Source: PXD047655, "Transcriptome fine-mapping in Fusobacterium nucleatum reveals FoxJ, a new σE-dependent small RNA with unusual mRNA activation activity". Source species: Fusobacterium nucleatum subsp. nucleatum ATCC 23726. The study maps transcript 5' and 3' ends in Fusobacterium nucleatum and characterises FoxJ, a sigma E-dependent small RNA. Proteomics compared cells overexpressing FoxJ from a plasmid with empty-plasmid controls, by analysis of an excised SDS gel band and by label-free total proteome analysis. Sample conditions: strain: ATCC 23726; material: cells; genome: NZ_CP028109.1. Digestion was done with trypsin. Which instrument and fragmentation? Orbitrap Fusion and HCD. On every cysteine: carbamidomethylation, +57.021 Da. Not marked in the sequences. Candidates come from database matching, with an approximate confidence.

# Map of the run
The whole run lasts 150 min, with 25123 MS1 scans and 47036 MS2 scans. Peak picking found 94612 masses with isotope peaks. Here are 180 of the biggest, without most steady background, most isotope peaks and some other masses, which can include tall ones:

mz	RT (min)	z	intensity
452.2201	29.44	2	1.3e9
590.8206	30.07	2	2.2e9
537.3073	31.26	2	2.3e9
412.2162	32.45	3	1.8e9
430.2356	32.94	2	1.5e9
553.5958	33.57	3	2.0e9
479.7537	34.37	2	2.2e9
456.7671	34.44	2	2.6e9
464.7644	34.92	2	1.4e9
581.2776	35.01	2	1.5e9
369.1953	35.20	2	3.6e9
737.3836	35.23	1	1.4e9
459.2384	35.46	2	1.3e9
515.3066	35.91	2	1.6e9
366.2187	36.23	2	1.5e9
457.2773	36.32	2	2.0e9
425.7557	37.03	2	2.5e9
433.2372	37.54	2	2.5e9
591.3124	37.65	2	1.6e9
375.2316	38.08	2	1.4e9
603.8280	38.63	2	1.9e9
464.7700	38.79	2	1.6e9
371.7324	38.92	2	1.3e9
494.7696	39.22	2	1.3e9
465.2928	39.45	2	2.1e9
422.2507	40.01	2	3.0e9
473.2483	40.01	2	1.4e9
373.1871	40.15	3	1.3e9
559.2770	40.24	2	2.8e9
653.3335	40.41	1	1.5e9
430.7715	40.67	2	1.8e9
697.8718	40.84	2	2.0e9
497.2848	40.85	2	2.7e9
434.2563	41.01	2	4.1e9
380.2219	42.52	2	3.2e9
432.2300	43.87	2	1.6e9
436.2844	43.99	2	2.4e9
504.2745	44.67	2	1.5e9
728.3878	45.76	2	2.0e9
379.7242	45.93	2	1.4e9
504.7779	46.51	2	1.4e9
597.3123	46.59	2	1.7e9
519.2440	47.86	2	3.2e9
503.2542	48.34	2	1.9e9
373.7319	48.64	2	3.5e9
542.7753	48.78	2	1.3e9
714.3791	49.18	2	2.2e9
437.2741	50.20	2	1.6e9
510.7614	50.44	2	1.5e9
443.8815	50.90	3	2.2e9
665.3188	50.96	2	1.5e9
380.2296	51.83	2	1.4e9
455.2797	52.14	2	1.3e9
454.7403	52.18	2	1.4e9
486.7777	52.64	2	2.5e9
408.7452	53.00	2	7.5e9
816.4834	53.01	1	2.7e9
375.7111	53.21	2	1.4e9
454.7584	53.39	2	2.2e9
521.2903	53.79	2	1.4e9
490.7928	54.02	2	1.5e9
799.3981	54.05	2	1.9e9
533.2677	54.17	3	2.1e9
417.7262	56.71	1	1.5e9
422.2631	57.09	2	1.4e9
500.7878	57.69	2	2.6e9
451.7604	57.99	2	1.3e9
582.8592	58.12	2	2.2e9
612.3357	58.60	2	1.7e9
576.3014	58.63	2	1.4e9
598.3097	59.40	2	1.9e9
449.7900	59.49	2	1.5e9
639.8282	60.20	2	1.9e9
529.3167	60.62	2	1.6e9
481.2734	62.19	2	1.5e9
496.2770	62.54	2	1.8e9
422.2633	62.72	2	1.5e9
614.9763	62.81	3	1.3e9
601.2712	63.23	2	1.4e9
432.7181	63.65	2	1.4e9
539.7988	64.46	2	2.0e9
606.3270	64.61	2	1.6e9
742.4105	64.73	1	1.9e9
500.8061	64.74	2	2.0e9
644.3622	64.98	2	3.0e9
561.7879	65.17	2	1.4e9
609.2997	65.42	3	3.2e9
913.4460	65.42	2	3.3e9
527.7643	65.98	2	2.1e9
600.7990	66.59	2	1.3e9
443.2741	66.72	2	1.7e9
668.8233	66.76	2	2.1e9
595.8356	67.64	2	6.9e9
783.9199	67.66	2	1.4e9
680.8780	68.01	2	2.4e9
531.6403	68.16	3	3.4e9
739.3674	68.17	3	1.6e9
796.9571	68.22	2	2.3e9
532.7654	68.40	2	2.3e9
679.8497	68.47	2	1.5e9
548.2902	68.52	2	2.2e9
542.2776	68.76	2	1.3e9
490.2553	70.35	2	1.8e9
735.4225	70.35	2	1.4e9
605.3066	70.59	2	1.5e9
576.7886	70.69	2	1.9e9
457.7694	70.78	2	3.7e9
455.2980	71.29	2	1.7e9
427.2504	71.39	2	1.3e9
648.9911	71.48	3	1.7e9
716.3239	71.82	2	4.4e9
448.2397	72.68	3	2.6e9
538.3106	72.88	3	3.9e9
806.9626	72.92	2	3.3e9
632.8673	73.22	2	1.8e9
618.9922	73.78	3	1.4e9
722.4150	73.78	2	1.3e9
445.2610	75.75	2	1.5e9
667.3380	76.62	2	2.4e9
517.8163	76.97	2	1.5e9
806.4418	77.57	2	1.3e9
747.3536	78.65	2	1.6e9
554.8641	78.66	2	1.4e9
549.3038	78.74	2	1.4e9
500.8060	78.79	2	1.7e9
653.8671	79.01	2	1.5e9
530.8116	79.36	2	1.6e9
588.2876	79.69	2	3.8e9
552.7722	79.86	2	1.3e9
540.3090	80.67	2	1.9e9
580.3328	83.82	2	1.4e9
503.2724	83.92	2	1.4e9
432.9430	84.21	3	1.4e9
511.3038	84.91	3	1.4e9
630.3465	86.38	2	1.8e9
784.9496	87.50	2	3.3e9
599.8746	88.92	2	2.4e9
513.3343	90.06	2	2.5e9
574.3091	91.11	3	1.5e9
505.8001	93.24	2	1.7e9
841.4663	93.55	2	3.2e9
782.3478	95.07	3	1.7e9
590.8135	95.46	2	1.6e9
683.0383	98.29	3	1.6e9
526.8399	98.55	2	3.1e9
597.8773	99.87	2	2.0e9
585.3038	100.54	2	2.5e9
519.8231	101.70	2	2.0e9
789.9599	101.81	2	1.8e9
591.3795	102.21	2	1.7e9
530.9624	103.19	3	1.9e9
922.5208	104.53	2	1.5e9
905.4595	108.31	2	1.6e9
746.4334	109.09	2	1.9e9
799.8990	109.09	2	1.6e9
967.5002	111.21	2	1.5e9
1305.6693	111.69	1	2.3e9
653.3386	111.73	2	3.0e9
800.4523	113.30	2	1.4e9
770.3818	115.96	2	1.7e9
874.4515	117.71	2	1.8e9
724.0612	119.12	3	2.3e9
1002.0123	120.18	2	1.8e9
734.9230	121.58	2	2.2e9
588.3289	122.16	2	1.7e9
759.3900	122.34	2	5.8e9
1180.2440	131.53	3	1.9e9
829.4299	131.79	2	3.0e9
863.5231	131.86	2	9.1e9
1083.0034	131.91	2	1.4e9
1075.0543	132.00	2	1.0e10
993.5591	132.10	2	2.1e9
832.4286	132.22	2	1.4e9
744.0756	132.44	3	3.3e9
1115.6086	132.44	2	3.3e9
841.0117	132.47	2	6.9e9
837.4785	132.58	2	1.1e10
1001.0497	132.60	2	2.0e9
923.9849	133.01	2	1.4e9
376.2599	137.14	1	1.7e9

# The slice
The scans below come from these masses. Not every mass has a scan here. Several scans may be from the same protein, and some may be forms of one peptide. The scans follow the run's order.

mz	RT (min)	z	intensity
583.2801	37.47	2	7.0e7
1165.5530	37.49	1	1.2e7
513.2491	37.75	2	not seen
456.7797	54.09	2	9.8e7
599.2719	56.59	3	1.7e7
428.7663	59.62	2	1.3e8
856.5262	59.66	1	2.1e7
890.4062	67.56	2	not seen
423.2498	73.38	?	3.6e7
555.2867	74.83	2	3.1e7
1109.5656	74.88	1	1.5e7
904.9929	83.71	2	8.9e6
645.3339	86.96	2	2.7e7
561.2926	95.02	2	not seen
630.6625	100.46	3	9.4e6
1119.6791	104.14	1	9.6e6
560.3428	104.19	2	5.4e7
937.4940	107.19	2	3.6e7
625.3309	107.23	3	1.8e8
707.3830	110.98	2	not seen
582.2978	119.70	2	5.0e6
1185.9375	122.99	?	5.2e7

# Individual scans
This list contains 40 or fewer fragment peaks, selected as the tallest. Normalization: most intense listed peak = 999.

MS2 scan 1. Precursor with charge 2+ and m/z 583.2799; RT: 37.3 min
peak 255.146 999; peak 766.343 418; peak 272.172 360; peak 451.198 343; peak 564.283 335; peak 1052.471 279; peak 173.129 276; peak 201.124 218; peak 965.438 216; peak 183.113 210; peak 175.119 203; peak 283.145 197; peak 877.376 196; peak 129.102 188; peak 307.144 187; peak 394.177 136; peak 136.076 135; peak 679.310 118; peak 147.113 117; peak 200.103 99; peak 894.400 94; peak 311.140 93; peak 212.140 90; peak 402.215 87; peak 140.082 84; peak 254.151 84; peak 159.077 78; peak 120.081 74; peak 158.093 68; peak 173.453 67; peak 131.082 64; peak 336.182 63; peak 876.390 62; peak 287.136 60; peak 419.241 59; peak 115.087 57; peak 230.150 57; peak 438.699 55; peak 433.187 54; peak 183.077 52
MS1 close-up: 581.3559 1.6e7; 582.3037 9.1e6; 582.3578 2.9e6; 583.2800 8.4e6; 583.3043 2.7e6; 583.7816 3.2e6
Leading candidate: ISAQSDLGSCK, secure
Protein: Uncharacterized protein (HMPREF0397_1753, D5REW8)
Labelled peaks: 147.113 is y1 | 307.144 is y2 | 394.177 is y3 | 451.198 is y4 | 564.283 is y5 | 679.310 is y6 | 766.343 is y7 | 894.400 is y8 | 965.438 is y9 | 1052.471 is y10 | 201.124 is b2 | 129.102 is y1-H2O | 433.187 is y4-H2O | 876.390 is y8-H2O | 877.376 is y8-NH3 | 438.699 is y8-H2O++ | 183.113 is b2-H2O | 254.151 is b3-H2O | 173.129 is a2 | 131.082 is internal-SA-CO | 159.077 is internal-SA | 200.103 is internal-AQ | 287.136 is internal-SAQ

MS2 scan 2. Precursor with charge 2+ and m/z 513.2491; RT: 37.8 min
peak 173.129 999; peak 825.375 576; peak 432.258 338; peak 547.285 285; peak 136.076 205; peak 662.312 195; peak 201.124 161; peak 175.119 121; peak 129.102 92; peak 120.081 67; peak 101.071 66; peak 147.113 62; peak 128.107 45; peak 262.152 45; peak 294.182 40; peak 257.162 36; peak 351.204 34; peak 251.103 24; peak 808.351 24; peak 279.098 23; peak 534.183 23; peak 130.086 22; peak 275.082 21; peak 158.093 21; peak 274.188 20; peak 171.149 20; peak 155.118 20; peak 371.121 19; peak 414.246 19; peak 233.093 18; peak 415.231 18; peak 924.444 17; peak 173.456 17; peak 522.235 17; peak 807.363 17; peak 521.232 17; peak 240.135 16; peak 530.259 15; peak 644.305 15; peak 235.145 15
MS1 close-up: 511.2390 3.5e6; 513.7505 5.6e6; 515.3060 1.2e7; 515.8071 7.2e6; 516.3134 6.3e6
Leading candidate: TVYDDGTVR, secure
Protein: Uncharacterized protein (HMPREF0397_1753, D5REW8)
Labelled peaks: 175.119 is y1 | 274.188 is y2 | 432.258 is y4 | 547.285 is y5 | 662.312 is y6 | 825.375 is y7 | 924.444 is y8 | 201.124 is b2 | 158.093 is y1-NH3 | 257.162 is y2-NH3 | 414.246 is y4-H2O | 415.231 is y4-NH3 | 530.259 is y5-NH3 | 644.305 is y6-H2O | 807.363 is y7-H2O | 808.351 is y7-NH3 | 173.129 is a2 | 251.103 is internal-YD-CO | 279.098 is internal-YD | 136.076 is Y immonium

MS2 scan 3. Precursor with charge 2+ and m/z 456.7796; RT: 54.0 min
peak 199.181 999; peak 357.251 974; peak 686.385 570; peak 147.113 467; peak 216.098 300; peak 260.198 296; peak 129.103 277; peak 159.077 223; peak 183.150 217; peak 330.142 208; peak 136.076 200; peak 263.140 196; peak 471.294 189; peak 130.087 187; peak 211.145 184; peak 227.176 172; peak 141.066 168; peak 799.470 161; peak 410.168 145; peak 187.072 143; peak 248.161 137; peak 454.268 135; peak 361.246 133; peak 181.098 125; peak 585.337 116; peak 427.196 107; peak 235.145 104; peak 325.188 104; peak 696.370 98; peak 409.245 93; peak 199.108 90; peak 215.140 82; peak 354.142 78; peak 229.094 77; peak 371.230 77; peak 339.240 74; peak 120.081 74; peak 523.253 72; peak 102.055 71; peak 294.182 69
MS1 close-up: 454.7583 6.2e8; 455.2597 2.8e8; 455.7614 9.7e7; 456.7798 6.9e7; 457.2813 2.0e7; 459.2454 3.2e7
Leading candidate: LLTNNPLK, secure
Protein: Riboflavin biosynthesis protein RibBA (ribA, D5RAX5)
Labelled peaks: 147.113 is y1 | 260.198 is y2 | 357.251 is y3 | 471.294 is y4 | 585.337 is y5 | 686.385 is y6 | 799.470 is y7 | 227.176 is b2 | 129.103 is y1-H2O | 130.087 is y1-NH3 | 339.240 is y3-H2O | 454.268 is y4-NH3 | 199.181 is a2 | 183.150 is internal-PL-CO | 211.145 is internal-PL | 215.140 is internal-LT | 216.098 is internal-TN | 229.094 is internal-NN | 325.188 is internal-NPL | 330.142 is internal-TNN | 427.196 is internal-TNNP

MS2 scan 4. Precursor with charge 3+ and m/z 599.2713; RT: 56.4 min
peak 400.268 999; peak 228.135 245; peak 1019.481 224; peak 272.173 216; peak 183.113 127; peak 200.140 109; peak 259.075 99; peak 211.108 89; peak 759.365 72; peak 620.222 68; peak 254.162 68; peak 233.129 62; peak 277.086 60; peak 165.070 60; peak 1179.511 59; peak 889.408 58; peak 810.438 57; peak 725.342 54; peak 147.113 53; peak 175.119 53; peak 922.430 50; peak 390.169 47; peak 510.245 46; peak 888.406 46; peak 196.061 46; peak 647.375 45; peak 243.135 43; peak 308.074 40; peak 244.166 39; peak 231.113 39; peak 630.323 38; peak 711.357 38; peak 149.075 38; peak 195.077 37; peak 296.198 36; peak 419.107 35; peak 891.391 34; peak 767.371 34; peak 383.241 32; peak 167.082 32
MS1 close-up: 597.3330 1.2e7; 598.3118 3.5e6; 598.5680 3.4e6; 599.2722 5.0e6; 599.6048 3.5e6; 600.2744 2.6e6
Leading candidate: LNIEM[+15.9949]CPYEDDPRK, secure
Protein: Cell division topological specificity factor (minE, Q8RGV0)
Labelled peaks: 147.113 is y1 | 400.268 is y3 | 630.323 is y5 | 759.365 is y6 | 922.430 is y7 | 1019.481 is y8 | 510.245 is y8++ | 1179.511 is y9 | 228.135 is b2 | 383.241 is y3-NH3 | 211.108 is b2-NH3 | 200.140 is a2 | 243.135 is internal-IE | 254.162 is internal-PR | 259.075 is internal-EM[+15.9949]-H2O | 277.086 is internal-EM[+15.9949] | 308.074 is internal-M[+15.9949]C | 390.169 is internal-IEM[+15.9949] | 620.222 is internal-PYEDD

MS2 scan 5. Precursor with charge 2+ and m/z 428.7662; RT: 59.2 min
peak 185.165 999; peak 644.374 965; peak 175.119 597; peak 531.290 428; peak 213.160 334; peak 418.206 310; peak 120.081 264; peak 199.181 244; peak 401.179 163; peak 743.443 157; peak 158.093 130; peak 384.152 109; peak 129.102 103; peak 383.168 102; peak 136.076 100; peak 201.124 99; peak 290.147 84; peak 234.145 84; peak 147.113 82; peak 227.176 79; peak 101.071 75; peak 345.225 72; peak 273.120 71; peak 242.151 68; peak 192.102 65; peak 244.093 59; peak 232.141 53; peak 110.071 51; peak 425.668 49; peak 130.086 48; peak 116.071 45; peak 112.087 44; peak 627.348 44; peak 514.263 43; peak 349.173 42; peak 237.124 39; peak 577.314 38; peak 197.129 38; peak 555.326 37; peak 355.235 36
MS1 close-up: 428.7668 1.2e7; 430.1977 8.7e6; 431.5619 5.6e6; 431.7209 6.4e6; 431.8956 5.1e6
Leading candidate: LVLIQDR, secure
Protein: Cell division topological specificity factor (minE, Q8RGV0)
Labelled peaks: 175.119 is y1 | 290.147 is y2 | 418.206 is y3 | 531.290 is y4 | 644.374 is y5 | 743.443 is y6 | 213.160 is b2 | 158.093 is y1-NH3 | 273.120 is y2-NH3 | 401.179 is y3-NH3 | 514.263 is y4-NH3 | 627.348 is y5-NH3 | 185.165 is a2 | 199.181 is internal-LI-CO | 227.176 is internal-LI | 242.151 is internal-IQ | 244.093 is internal-QD | 355.235 is internal-LIQ | 101.071 is Q immonium | 112.087 is R-NH3 immonium

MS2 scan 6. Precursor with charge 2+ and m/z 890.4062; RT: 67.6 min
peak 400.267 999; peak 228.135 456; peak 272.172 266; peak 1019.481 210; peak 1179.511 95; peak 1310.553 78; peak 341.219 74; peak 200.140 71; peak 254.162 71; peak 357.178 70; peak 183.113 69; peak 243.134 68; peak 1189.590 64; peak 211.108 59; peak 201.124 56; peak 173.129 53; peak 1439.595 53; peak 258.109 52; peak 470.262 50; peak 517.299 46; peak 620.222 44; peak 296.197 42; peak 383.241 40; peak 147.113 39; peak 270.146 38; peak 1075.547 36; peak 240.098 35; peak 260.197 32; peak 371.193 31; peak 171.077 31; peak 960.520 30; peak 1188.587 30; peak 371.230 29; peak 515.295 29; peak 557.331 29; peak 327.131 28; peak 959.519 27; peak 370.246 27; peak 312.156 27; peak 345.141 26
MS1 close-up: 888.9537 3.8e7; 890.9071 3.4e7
Against scan 4, this peptide measures about 15.99 Da lighter. Recurring here: scan 4's b2, y1, y3, y8 and y9.
Leading candidate: LNIEMCPYEDDPRK, secure
Protein: Cell division topological specificity factor (minE, Q8RGV0)
Labelled peaks: 147.113 is y1 | 400.267 is y3 | 515.295 is y4 | 1019.481 is y8 | 1179.511 is y9 | 1310.553 is y10 | 1439.595 is y11 | 228.135 is b2 | 341.219 is b3 | 470.262 is b4 | 383.241 is y3-NH3 | 211.108 is b2-NH3 | 200.140 is a2 | 243.134 is internal-IE | 254.162 is internal-PR | 357.178 is internal-NIE | 620.222 is internal-PYEDD

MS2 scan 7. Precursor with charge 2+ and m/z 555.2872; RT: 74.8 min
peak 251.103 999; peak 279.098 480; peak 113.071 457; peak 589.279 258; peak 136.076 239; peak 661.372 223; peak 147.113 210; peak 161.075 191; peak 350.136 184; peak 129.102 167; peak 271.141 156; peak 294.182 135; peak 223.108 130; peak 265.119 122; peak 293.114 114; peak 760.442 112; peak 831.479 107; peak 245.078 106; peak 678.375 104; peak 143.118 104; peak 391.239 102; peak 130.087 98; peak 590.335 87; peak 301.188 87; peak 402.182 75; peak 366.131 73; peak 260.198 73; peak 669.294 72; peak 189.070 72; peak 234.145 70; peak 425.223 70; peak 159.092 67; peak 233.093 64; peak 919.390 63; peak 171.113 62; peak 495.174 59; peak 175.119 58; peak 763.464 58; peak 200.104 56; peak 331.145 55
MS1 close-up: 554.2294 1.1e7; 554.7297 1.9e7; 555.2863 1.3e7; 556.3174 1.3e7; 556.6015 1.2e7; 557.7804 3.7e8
Leading candidate: DYAVAAQMLK, secure
Protein: Riboflavin biosynthesis protein RibBA (ribA, D5RAX5)
Labelled peaks: 147.113 is y1 | 260.198 is y2 | 391.239 is y3 | 590.335 is y5 | 661.372 is y6 | 760.442 is y7 | 831.479 is y8 | 279.098 is b2 | 350.136 is b3 | 129.102 is y1-H2O | 130.087 is y1-NH3 | 251.103 is a2 | 143.118 is internal-AV-CO | 171.113 is internal-AV | 200.104 is internal-AQ | 271.141 is internal-AAQ | 331.145 is internal-AQM | 402.182 is internal-AAQM | 136.076 is Y immonium

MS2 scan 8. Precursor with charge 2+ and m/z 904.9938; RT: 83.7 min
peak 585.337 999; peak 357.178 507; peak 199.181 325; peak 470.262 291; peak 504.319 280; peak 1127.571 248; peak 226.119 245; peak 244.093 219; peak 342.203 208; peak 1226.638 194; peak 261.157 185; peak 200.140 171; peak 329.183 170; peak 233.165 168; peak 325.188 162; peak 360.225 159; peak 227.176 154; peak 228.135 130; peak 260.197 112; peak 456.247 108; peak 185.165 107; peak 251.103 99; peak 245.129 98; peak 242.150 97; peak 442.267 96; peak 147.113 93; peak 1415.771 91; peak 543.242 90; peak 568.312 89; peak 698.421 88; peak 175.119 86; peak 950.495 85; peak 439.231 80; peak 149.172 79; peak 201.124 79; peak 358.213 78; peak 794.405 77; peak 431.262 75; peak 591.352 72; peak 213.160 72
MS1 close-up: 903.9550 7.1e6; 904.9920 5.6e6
Leading candidate: LIDAGIVGEENLPQVNK, secure
Protein: Divalent metal cation transporter (HMPREF0397_1181, D5RD96)
Labelled peaks: 147.113 is y1 | 261.157 is y2 | 360.225 is y3 | 585.337 is y5 | 698.421 is y6 | 1127.571 is y10 | 1226.638 is y11 | 227.176 is b2 | 342.203 is b3 | 470.262 is b5 | 568.312 is y5-NH3 | 199.181 is a2 | 442.267 is a5 | 185.165 is internal-IV-CO | 200.140 is internal-NL-CO | 213.160 is internal-IV | 226.119 is internal-PQ | 228.135 is internal-NL | 242.150 is internal-AGI | 244.093 is internal-EN | 325.188 is internal-NLP | 357.178 is internal-ENL | 439.231 is internal-PQVN

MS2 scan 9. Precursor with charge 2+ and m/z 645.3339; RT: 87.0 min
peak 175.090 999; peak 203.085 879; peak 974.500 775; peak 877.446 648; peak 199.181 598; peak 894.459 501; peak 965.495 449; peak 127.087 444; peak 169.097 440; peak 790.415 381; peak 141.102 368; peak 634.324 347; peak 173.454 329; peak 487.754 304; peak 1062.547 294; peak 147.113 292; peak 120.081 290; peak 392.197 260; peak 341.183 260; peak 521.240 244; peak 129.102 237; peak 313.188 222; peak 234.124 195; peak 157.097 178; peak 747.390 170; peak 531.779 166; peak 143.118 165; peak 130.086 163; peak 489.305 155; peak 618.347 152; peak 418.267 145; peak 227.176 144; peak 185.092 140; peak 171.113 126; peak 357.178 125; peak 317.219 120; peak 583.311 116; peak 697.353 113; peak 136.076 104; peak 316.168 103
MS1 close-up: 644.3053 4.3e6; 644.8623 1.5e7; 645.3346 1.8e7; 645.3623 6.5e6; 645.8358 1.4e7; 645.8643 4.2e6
Leading candidate: AMLPSGVLENMK, secure
Protein: Cell division topological specificity factor (minE, Q8RGV0)
Labelled peaks: 147.113 is y1 | 392.197 is y3 | 521.240 is y4 | 634.324 is y5 | 790.415 is y7 | 877.446 is y8 | 974.500 is y9 | 487.754 is y9++ | 203.085 is b2 | 316.168 is b3 | 129.102 is y1-H2O | 130.086 is y1-NH3 | 175.090 is a2 | 157.097 is internal-GV | 185.092 is internal-PS | 341.183 is internal-PSGV | 357.178 is internal-LEN | 583.311 is internal-PSGVLE
Another precursor seems to contribute: IIPAFEEATGIK, charge 2, m/z 644.86; its peaks: 227.176 is b2 | 317.219 is y3 | 418.267 is y4 | 489.305 is y5 | 618.347 is y6 | 747.390 is y7 | 894.459 is y8 | 965.495 is y9 | 1062.547 is y10

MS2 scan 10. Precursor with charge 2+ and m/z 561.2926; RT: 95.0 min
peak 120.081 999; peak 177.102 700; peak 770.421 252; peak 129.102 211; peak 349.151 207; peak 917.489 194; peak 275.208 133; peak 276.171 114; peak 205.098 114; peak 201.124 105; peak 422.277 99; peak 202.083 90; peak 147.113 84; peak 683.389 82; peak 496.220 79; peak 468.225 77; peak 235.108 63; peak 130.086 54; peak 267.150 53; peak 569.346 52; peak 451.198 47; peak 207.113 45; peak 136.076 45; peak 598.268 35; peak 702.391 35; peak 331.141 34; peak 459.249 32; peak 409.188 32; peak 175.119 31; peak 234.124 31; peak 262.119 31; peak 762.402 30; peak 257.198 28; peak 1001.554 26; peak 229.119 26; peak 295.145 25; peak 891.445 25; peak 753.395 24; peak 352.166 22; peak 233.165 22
Leading candidate: GFFSNFFKK, secure
Protein: Cell division topological specificity factor (minE, Q8RGV0)
Labelled peaks: 147.113 is y1 | 275.208 is y2 | 422.277 is y3 | 569.346 is y4 | 683.389 is y5 | 770.421 is y6 | 917.489 is y7 | 459.249 is y7++ | 205.098 is b2 | 352.166 is b3 | 129.102 is y1-H2O | 130.086 is y1-NH3 | 257.198 is y2-H2O | 753.395 is y6-NH3 | 177.102 is a2 | 202.083 is internal-SN | 207.113 is internal-FS-CO | 234.124 is internal-NF-CO | 235.108 is internal-FS | 262.119 is internal-NF | 267.150 is internal-FF-CO | 276.171 is internal-FK | 295.145 is internal-FF | 331.141 is internal-FSN-H2O | 349.151 is internal-FSN | 409.188 is internal-NFF | 496.220 is internal-FFSN | 120.081 is F immonium

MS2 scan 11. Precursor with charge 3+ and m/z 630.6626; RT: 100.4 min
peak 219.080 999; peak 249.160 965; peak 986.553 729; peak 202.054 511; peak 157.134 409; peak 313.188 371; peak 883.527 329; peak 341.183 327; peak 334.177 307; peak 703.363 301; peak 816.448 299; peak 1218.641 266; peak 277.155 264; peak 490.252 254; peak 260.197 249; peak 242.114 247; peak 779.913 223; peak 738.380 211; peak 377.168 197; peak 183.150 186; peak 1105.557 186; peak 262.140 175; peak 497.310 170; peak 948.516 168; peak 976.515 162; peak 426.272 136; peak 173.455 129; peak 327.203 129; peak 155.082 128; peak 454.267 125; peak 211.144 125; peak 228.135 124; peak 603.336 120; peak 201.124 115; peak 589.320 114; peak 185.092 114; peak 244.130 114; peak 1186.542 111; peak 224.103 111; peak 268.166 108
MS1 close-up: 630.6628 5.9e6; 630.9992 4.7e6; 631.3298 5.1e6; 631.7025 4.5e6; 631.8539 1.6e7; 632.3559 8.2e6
Leading candidate: AM[+15.9949]LPSGVLENMKDDILK, probable
Protein: Cell division topological specificity factor (minE, Q8RGV0)
Labelled peaks: 260.197 is y2 | 603.336 is y5 | 976.515 is y8 | 1105.557 is y9 | 1218.641 is y10 | 779.913 is y14++ | 219.080 is b2 | 155.082 is b2-CH4SO | 268.166 is b3-CH4SO | 224.103 is internal-PSG-H2O | 242.114 is internal-PSG | 244.130 is internal-SGV | 341.183 is internal-PSGV | 454.267 is internal-PSGVL

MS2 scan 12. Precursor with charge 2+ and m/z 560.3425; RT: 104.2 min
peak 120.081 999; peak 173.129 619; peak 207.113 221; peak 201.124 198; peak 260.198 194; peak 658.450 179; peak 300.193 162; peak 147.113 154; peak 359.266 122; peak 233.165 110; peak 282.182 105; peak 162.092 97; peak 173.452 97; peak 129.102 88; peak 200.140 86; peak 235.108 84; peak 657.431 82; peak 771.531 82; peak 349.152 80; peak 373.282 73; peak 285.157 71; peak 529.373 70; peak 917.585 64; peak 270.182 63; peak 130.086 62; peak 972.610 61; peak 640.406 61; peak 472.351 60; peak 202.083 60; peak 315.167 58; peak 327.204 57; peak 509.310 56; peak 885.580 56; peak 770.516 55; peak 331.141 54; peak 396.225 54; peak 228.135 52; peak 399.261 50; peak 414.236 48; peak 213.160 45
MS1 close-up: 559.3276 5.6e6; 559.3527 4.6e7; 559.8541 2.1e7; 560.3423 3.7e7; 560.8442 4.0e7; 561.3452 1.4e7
Leading candidate: FSNLVSIVLK, secure
Protein: Uncharacterized protein (HMPREF0397_1753, D5REW8)
Labelled peaks: 147.113 is y1 | 260.198 is y2 | 359.266 is y3 | 472.351 is y4 | 658.450 is y6 | 771.531 is y7 | 885.580 is y8 | 972.610 is y9 | 235.108 is b2 | 349.152 is b3 | 129.102 is y1-H2O | 130.086 is y1-NH3 | 331.141 is b3-H2O | 207.113 is a2 | 200.140 is internal-NL-CO | 202.083 is internal-SN | 213.160 is internal-LV | 228.135 is internal-NL | 282.182 is internal-LVS-H2O | 300.193 is internal-LVS | 315.167 is internal-SNL | 327.204 is internal-NLV | 399.261 is internal-VSIV | 414.236 is internal-SNLV | 120.081 is F immonium
Another precursor seems to contribute: SIFLQGVLLK, charge 2, m/z 559.35; its peaks: 201.124 is b2 | 373.282 is y3 | 529.373 is y5 | 657.431 is y6 | 770.516 is y7 | 917.585 is y8

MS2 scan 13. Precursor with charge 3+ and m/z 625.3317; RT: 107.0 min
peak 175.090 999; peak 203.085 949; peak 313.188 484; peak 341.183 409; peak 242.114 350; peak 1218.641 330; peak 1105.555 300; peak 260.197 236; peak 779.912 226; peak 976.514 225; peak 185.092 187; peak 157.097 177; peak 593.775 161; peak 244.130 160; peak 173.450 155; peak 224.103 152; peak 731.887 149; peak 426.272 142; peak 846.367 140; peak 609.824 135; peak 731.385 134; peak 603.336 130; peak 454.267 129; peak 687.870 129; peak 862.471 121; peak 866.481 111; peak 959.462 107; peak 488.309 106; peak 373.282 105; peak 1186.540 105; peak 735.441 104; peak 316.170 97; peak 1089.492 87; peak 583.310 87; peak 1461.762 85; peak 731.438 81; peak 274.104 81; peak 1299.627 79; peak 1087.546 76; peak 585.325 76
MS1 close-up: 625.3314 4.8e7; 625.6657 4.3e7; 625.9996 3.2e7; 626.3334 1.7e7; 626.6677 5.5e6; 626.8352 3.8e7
Compared with scan 11, this peptide measures about 15.99 Da lighter. The peaks in common include scan 11's y2, y5, y8, y9, y10 and y14++. Shifted by that mass: that scan's b2 to 203.085.
Leading candidate: AMLPSGVLENMKDDILK, secure
Protein: Cell division topological specificity factor (minE, Q8RGV0)
Labelled peaks: 260.197 is y2 | 373.282 is y3 | 488.309 is y4 | 603.336 is y5 | 731.438 is y6 | 862.471 is y7 | 976.514 is y8 | 1105.555 is y9 | 1218.641 is y10 | 609.824 is y10++ | 687.870 is y12++ | 1461.762 is y13 | 731.385 is y13++ | 779.912 is y14++ | 203.085 is b2 | 316.170 is b3 | 585.325 is y5-H2O | 1087.546 is y9-H2O | 175.090 is a2 | 157.097 is internal-GV | 185.092 is internal-PS | 224.103 is internal-PSG-H2O | 242.114 is internal-PSG | 244.130 is internal-KD | 341.183 is internal-PSGV | 454.267 is internal-PSGVL | 583.310 is internal-PSGVLE | 731.887 is y13++ iso1

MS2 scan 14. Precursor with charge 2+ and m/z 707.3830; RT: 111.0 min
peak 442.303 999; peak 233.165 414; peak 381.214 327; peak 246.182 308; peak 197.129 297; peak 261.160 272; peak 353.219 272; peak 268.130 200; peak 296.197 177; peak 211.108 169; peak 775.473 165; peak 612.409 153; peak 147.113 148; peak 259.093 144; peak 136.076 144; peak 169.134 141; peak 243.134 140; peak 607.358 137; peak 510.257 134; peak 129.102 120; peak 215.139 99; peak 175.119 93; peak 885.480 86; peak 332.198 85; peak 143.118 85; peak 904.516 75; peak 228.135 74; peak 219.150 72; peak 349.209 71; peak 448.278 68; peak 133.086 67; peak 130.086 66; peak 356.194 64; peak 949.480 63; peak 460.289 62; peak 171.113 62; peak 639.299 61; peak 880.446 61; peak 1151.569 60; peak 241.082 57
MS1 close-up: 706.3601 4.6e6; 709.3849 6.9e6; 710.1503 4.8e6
Leading candidate: IN[-17.0265]GLEEYGIPVVK, favoured
Protein: Riboflavin biosynthesis protein RibBA (ribA, D5RAX5), if the peptide is right
Labelled peaks: 147.113 is y1 | 246.182 is y2 | 442.303 is y4 | 612.409 is y6 | 775.473 is y7 | 904.516 is y8 | 211.108 is b2 | 268.130 is b3 | 381.214 is b4 | 510.257 is b5 | 639.299 is b6 | 129.102 is y1-H2O | 130.086 is y1-NH3 | 1151.569 is b11-NH3 | 353.219 is a4 | 143.118 is internal-GL-CO | 169.134 is internal-PV-CO | 171.113 is internal-GL | 197.129 is internal-PV | 215.139 is internal-LE-CO | 241.082 is internal-EE-H2O | 243.134 is internal-LE | 259.093 is internal-EE | 296.197 is internal-PVV | 136.076 is Y immonium

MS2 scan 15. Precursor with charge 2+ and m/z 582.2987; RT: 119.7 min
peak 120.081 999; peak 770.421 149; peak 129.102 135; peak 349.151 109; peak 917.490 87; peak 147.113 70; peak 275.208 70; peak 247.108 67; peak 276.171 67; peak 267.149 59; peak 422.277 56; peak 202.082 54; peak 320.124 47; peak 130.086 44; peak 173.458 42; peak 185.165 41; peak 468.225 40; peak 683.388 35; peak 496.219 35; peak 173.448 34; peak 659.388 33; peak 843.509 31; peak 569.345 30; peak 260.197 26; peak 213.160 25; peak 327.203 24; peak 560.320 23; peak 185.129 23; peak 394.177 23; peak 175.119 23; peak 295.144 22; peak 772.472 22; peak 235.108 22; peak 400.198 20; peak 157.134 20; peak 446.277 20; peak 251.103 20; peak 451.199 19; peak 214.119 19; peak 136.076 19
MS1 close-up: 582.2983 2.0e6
Compared with scan 10, this peptide measures about 42.01 Da heavier. The peaks in common include that scan's y1, y2, y3, y4, y5, y6 and y7. Shifted by that mass: scan 10's b2 to 247.108, b3 to 394.177.
Leading candidate: [+42.0106]-GFFSNFFKK, secure
Protein: Cell division topological specificity factor (minE, Q8RGV0)
Labelled peaks: 147.113 is y1 | 275.208 is y2 | 422.277 is y3 | 569.345 is y4 | 683.388 is y5 | 770.421 is y6 | 917.490 is y7 | 247.108 is b2 | 394.177 is b3 | 129.102 is y1-H2O | 130.086 is y1-NH3 | 202.082 is internal-SN | 235.108 is internal-FS | 267.149 is internal-FF-CO | 276.171 is internal-FK | 295.144 is internal-FF | 349.151 is internal-FSN | 496.219 is internal-FFSN | 120.081 is F immonium
Another precursor seems to contribute: DGFALVNWLK, charge 2, m/z 581.82; its peaks: 260.197 is y2 | 320.124 is b3 | 446.277 is y3 | 560.320 is y4 | 659.388 is y5 | 772.472 is y6 | 843.509 is y7

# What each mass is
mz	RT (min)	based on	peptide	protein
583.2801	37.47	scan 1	ISAQSDLGSCK	Uncharacterized protein (D5REW8)
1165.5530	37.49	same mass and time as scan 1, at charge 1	ISAQSDLGSCK	Uncharacterized protein (D5REW8)
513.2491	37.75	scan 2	TVYDDGTVR	Uncharacterized protein (D5REW8)
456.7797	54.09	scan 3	LLTNNPLK	ribA
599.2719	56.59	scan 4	LNIEM[+15.9949]CPYEDDPRK	minE
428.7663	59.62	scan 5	LVLIQDR	minE
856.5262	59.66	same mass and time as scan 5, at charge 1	LVLIQDR	minE
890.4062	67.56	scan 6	LNIEMCPYEDDPRK	minE
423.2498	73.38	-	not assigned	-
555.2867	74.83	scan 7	DYAVAAQMLK	ribA
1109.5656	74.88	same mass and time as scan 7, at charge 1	DYAVAAQMLK	ribA
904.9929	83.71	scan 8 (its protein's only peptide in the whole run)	LIDAGIVGEENLPQVNK	Divalent metal cation transporter (D5RD96) (rests on one peptide)
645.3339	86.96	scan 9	AMLPSGVLENMK	minE
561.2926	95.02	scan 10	GFFSNFFKK	minE
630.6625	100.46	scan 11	AM[+15.9949]LPSGVLENMKDDILK	minE
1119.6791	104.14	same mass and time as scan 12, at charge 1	FSNLVSIVLK	Uncharacterized protein (D5REW8)
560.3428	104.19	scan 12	FSNLVSIVLK	Uncharacterized protein (D5REW8)
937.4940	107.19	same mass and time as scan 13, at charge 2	AMLPSGVLENMKDDILK	minE
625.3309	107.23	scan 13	AMLPSGVLENMKDDILK	minE
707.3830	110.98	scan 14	IN[-17.0265]GLEEYGIPVVK (uncertain)	ribA, if the peptide is right
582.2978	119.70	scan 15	[+42.0106]-GFFSNFFKK	minE
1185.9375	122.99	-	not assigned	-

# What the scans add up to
- Scans 1, 2 and 12: 3 peptides of Uncharacterized protein (HMPREF0397_1753, D5REW8). These scans cover residues 47-66 and 146-155 of its 157 residues.
- Scans 3 and 7: 2 peptides of Riboflavin biosynthesis protein RibBA (ribA, D5RAX5). These scans cover residues 331-340 and 349-356 of its 399 residues. Scan 14 may belong here too.
- Scans 4, 5, 6, 9, 10, 11, 13 and 15: 5 peptides of Cell division topological specificity factor (minE, Q8RGV0). These scans cover residues 2-10, 23-46 and 59-72 of its 99 residues.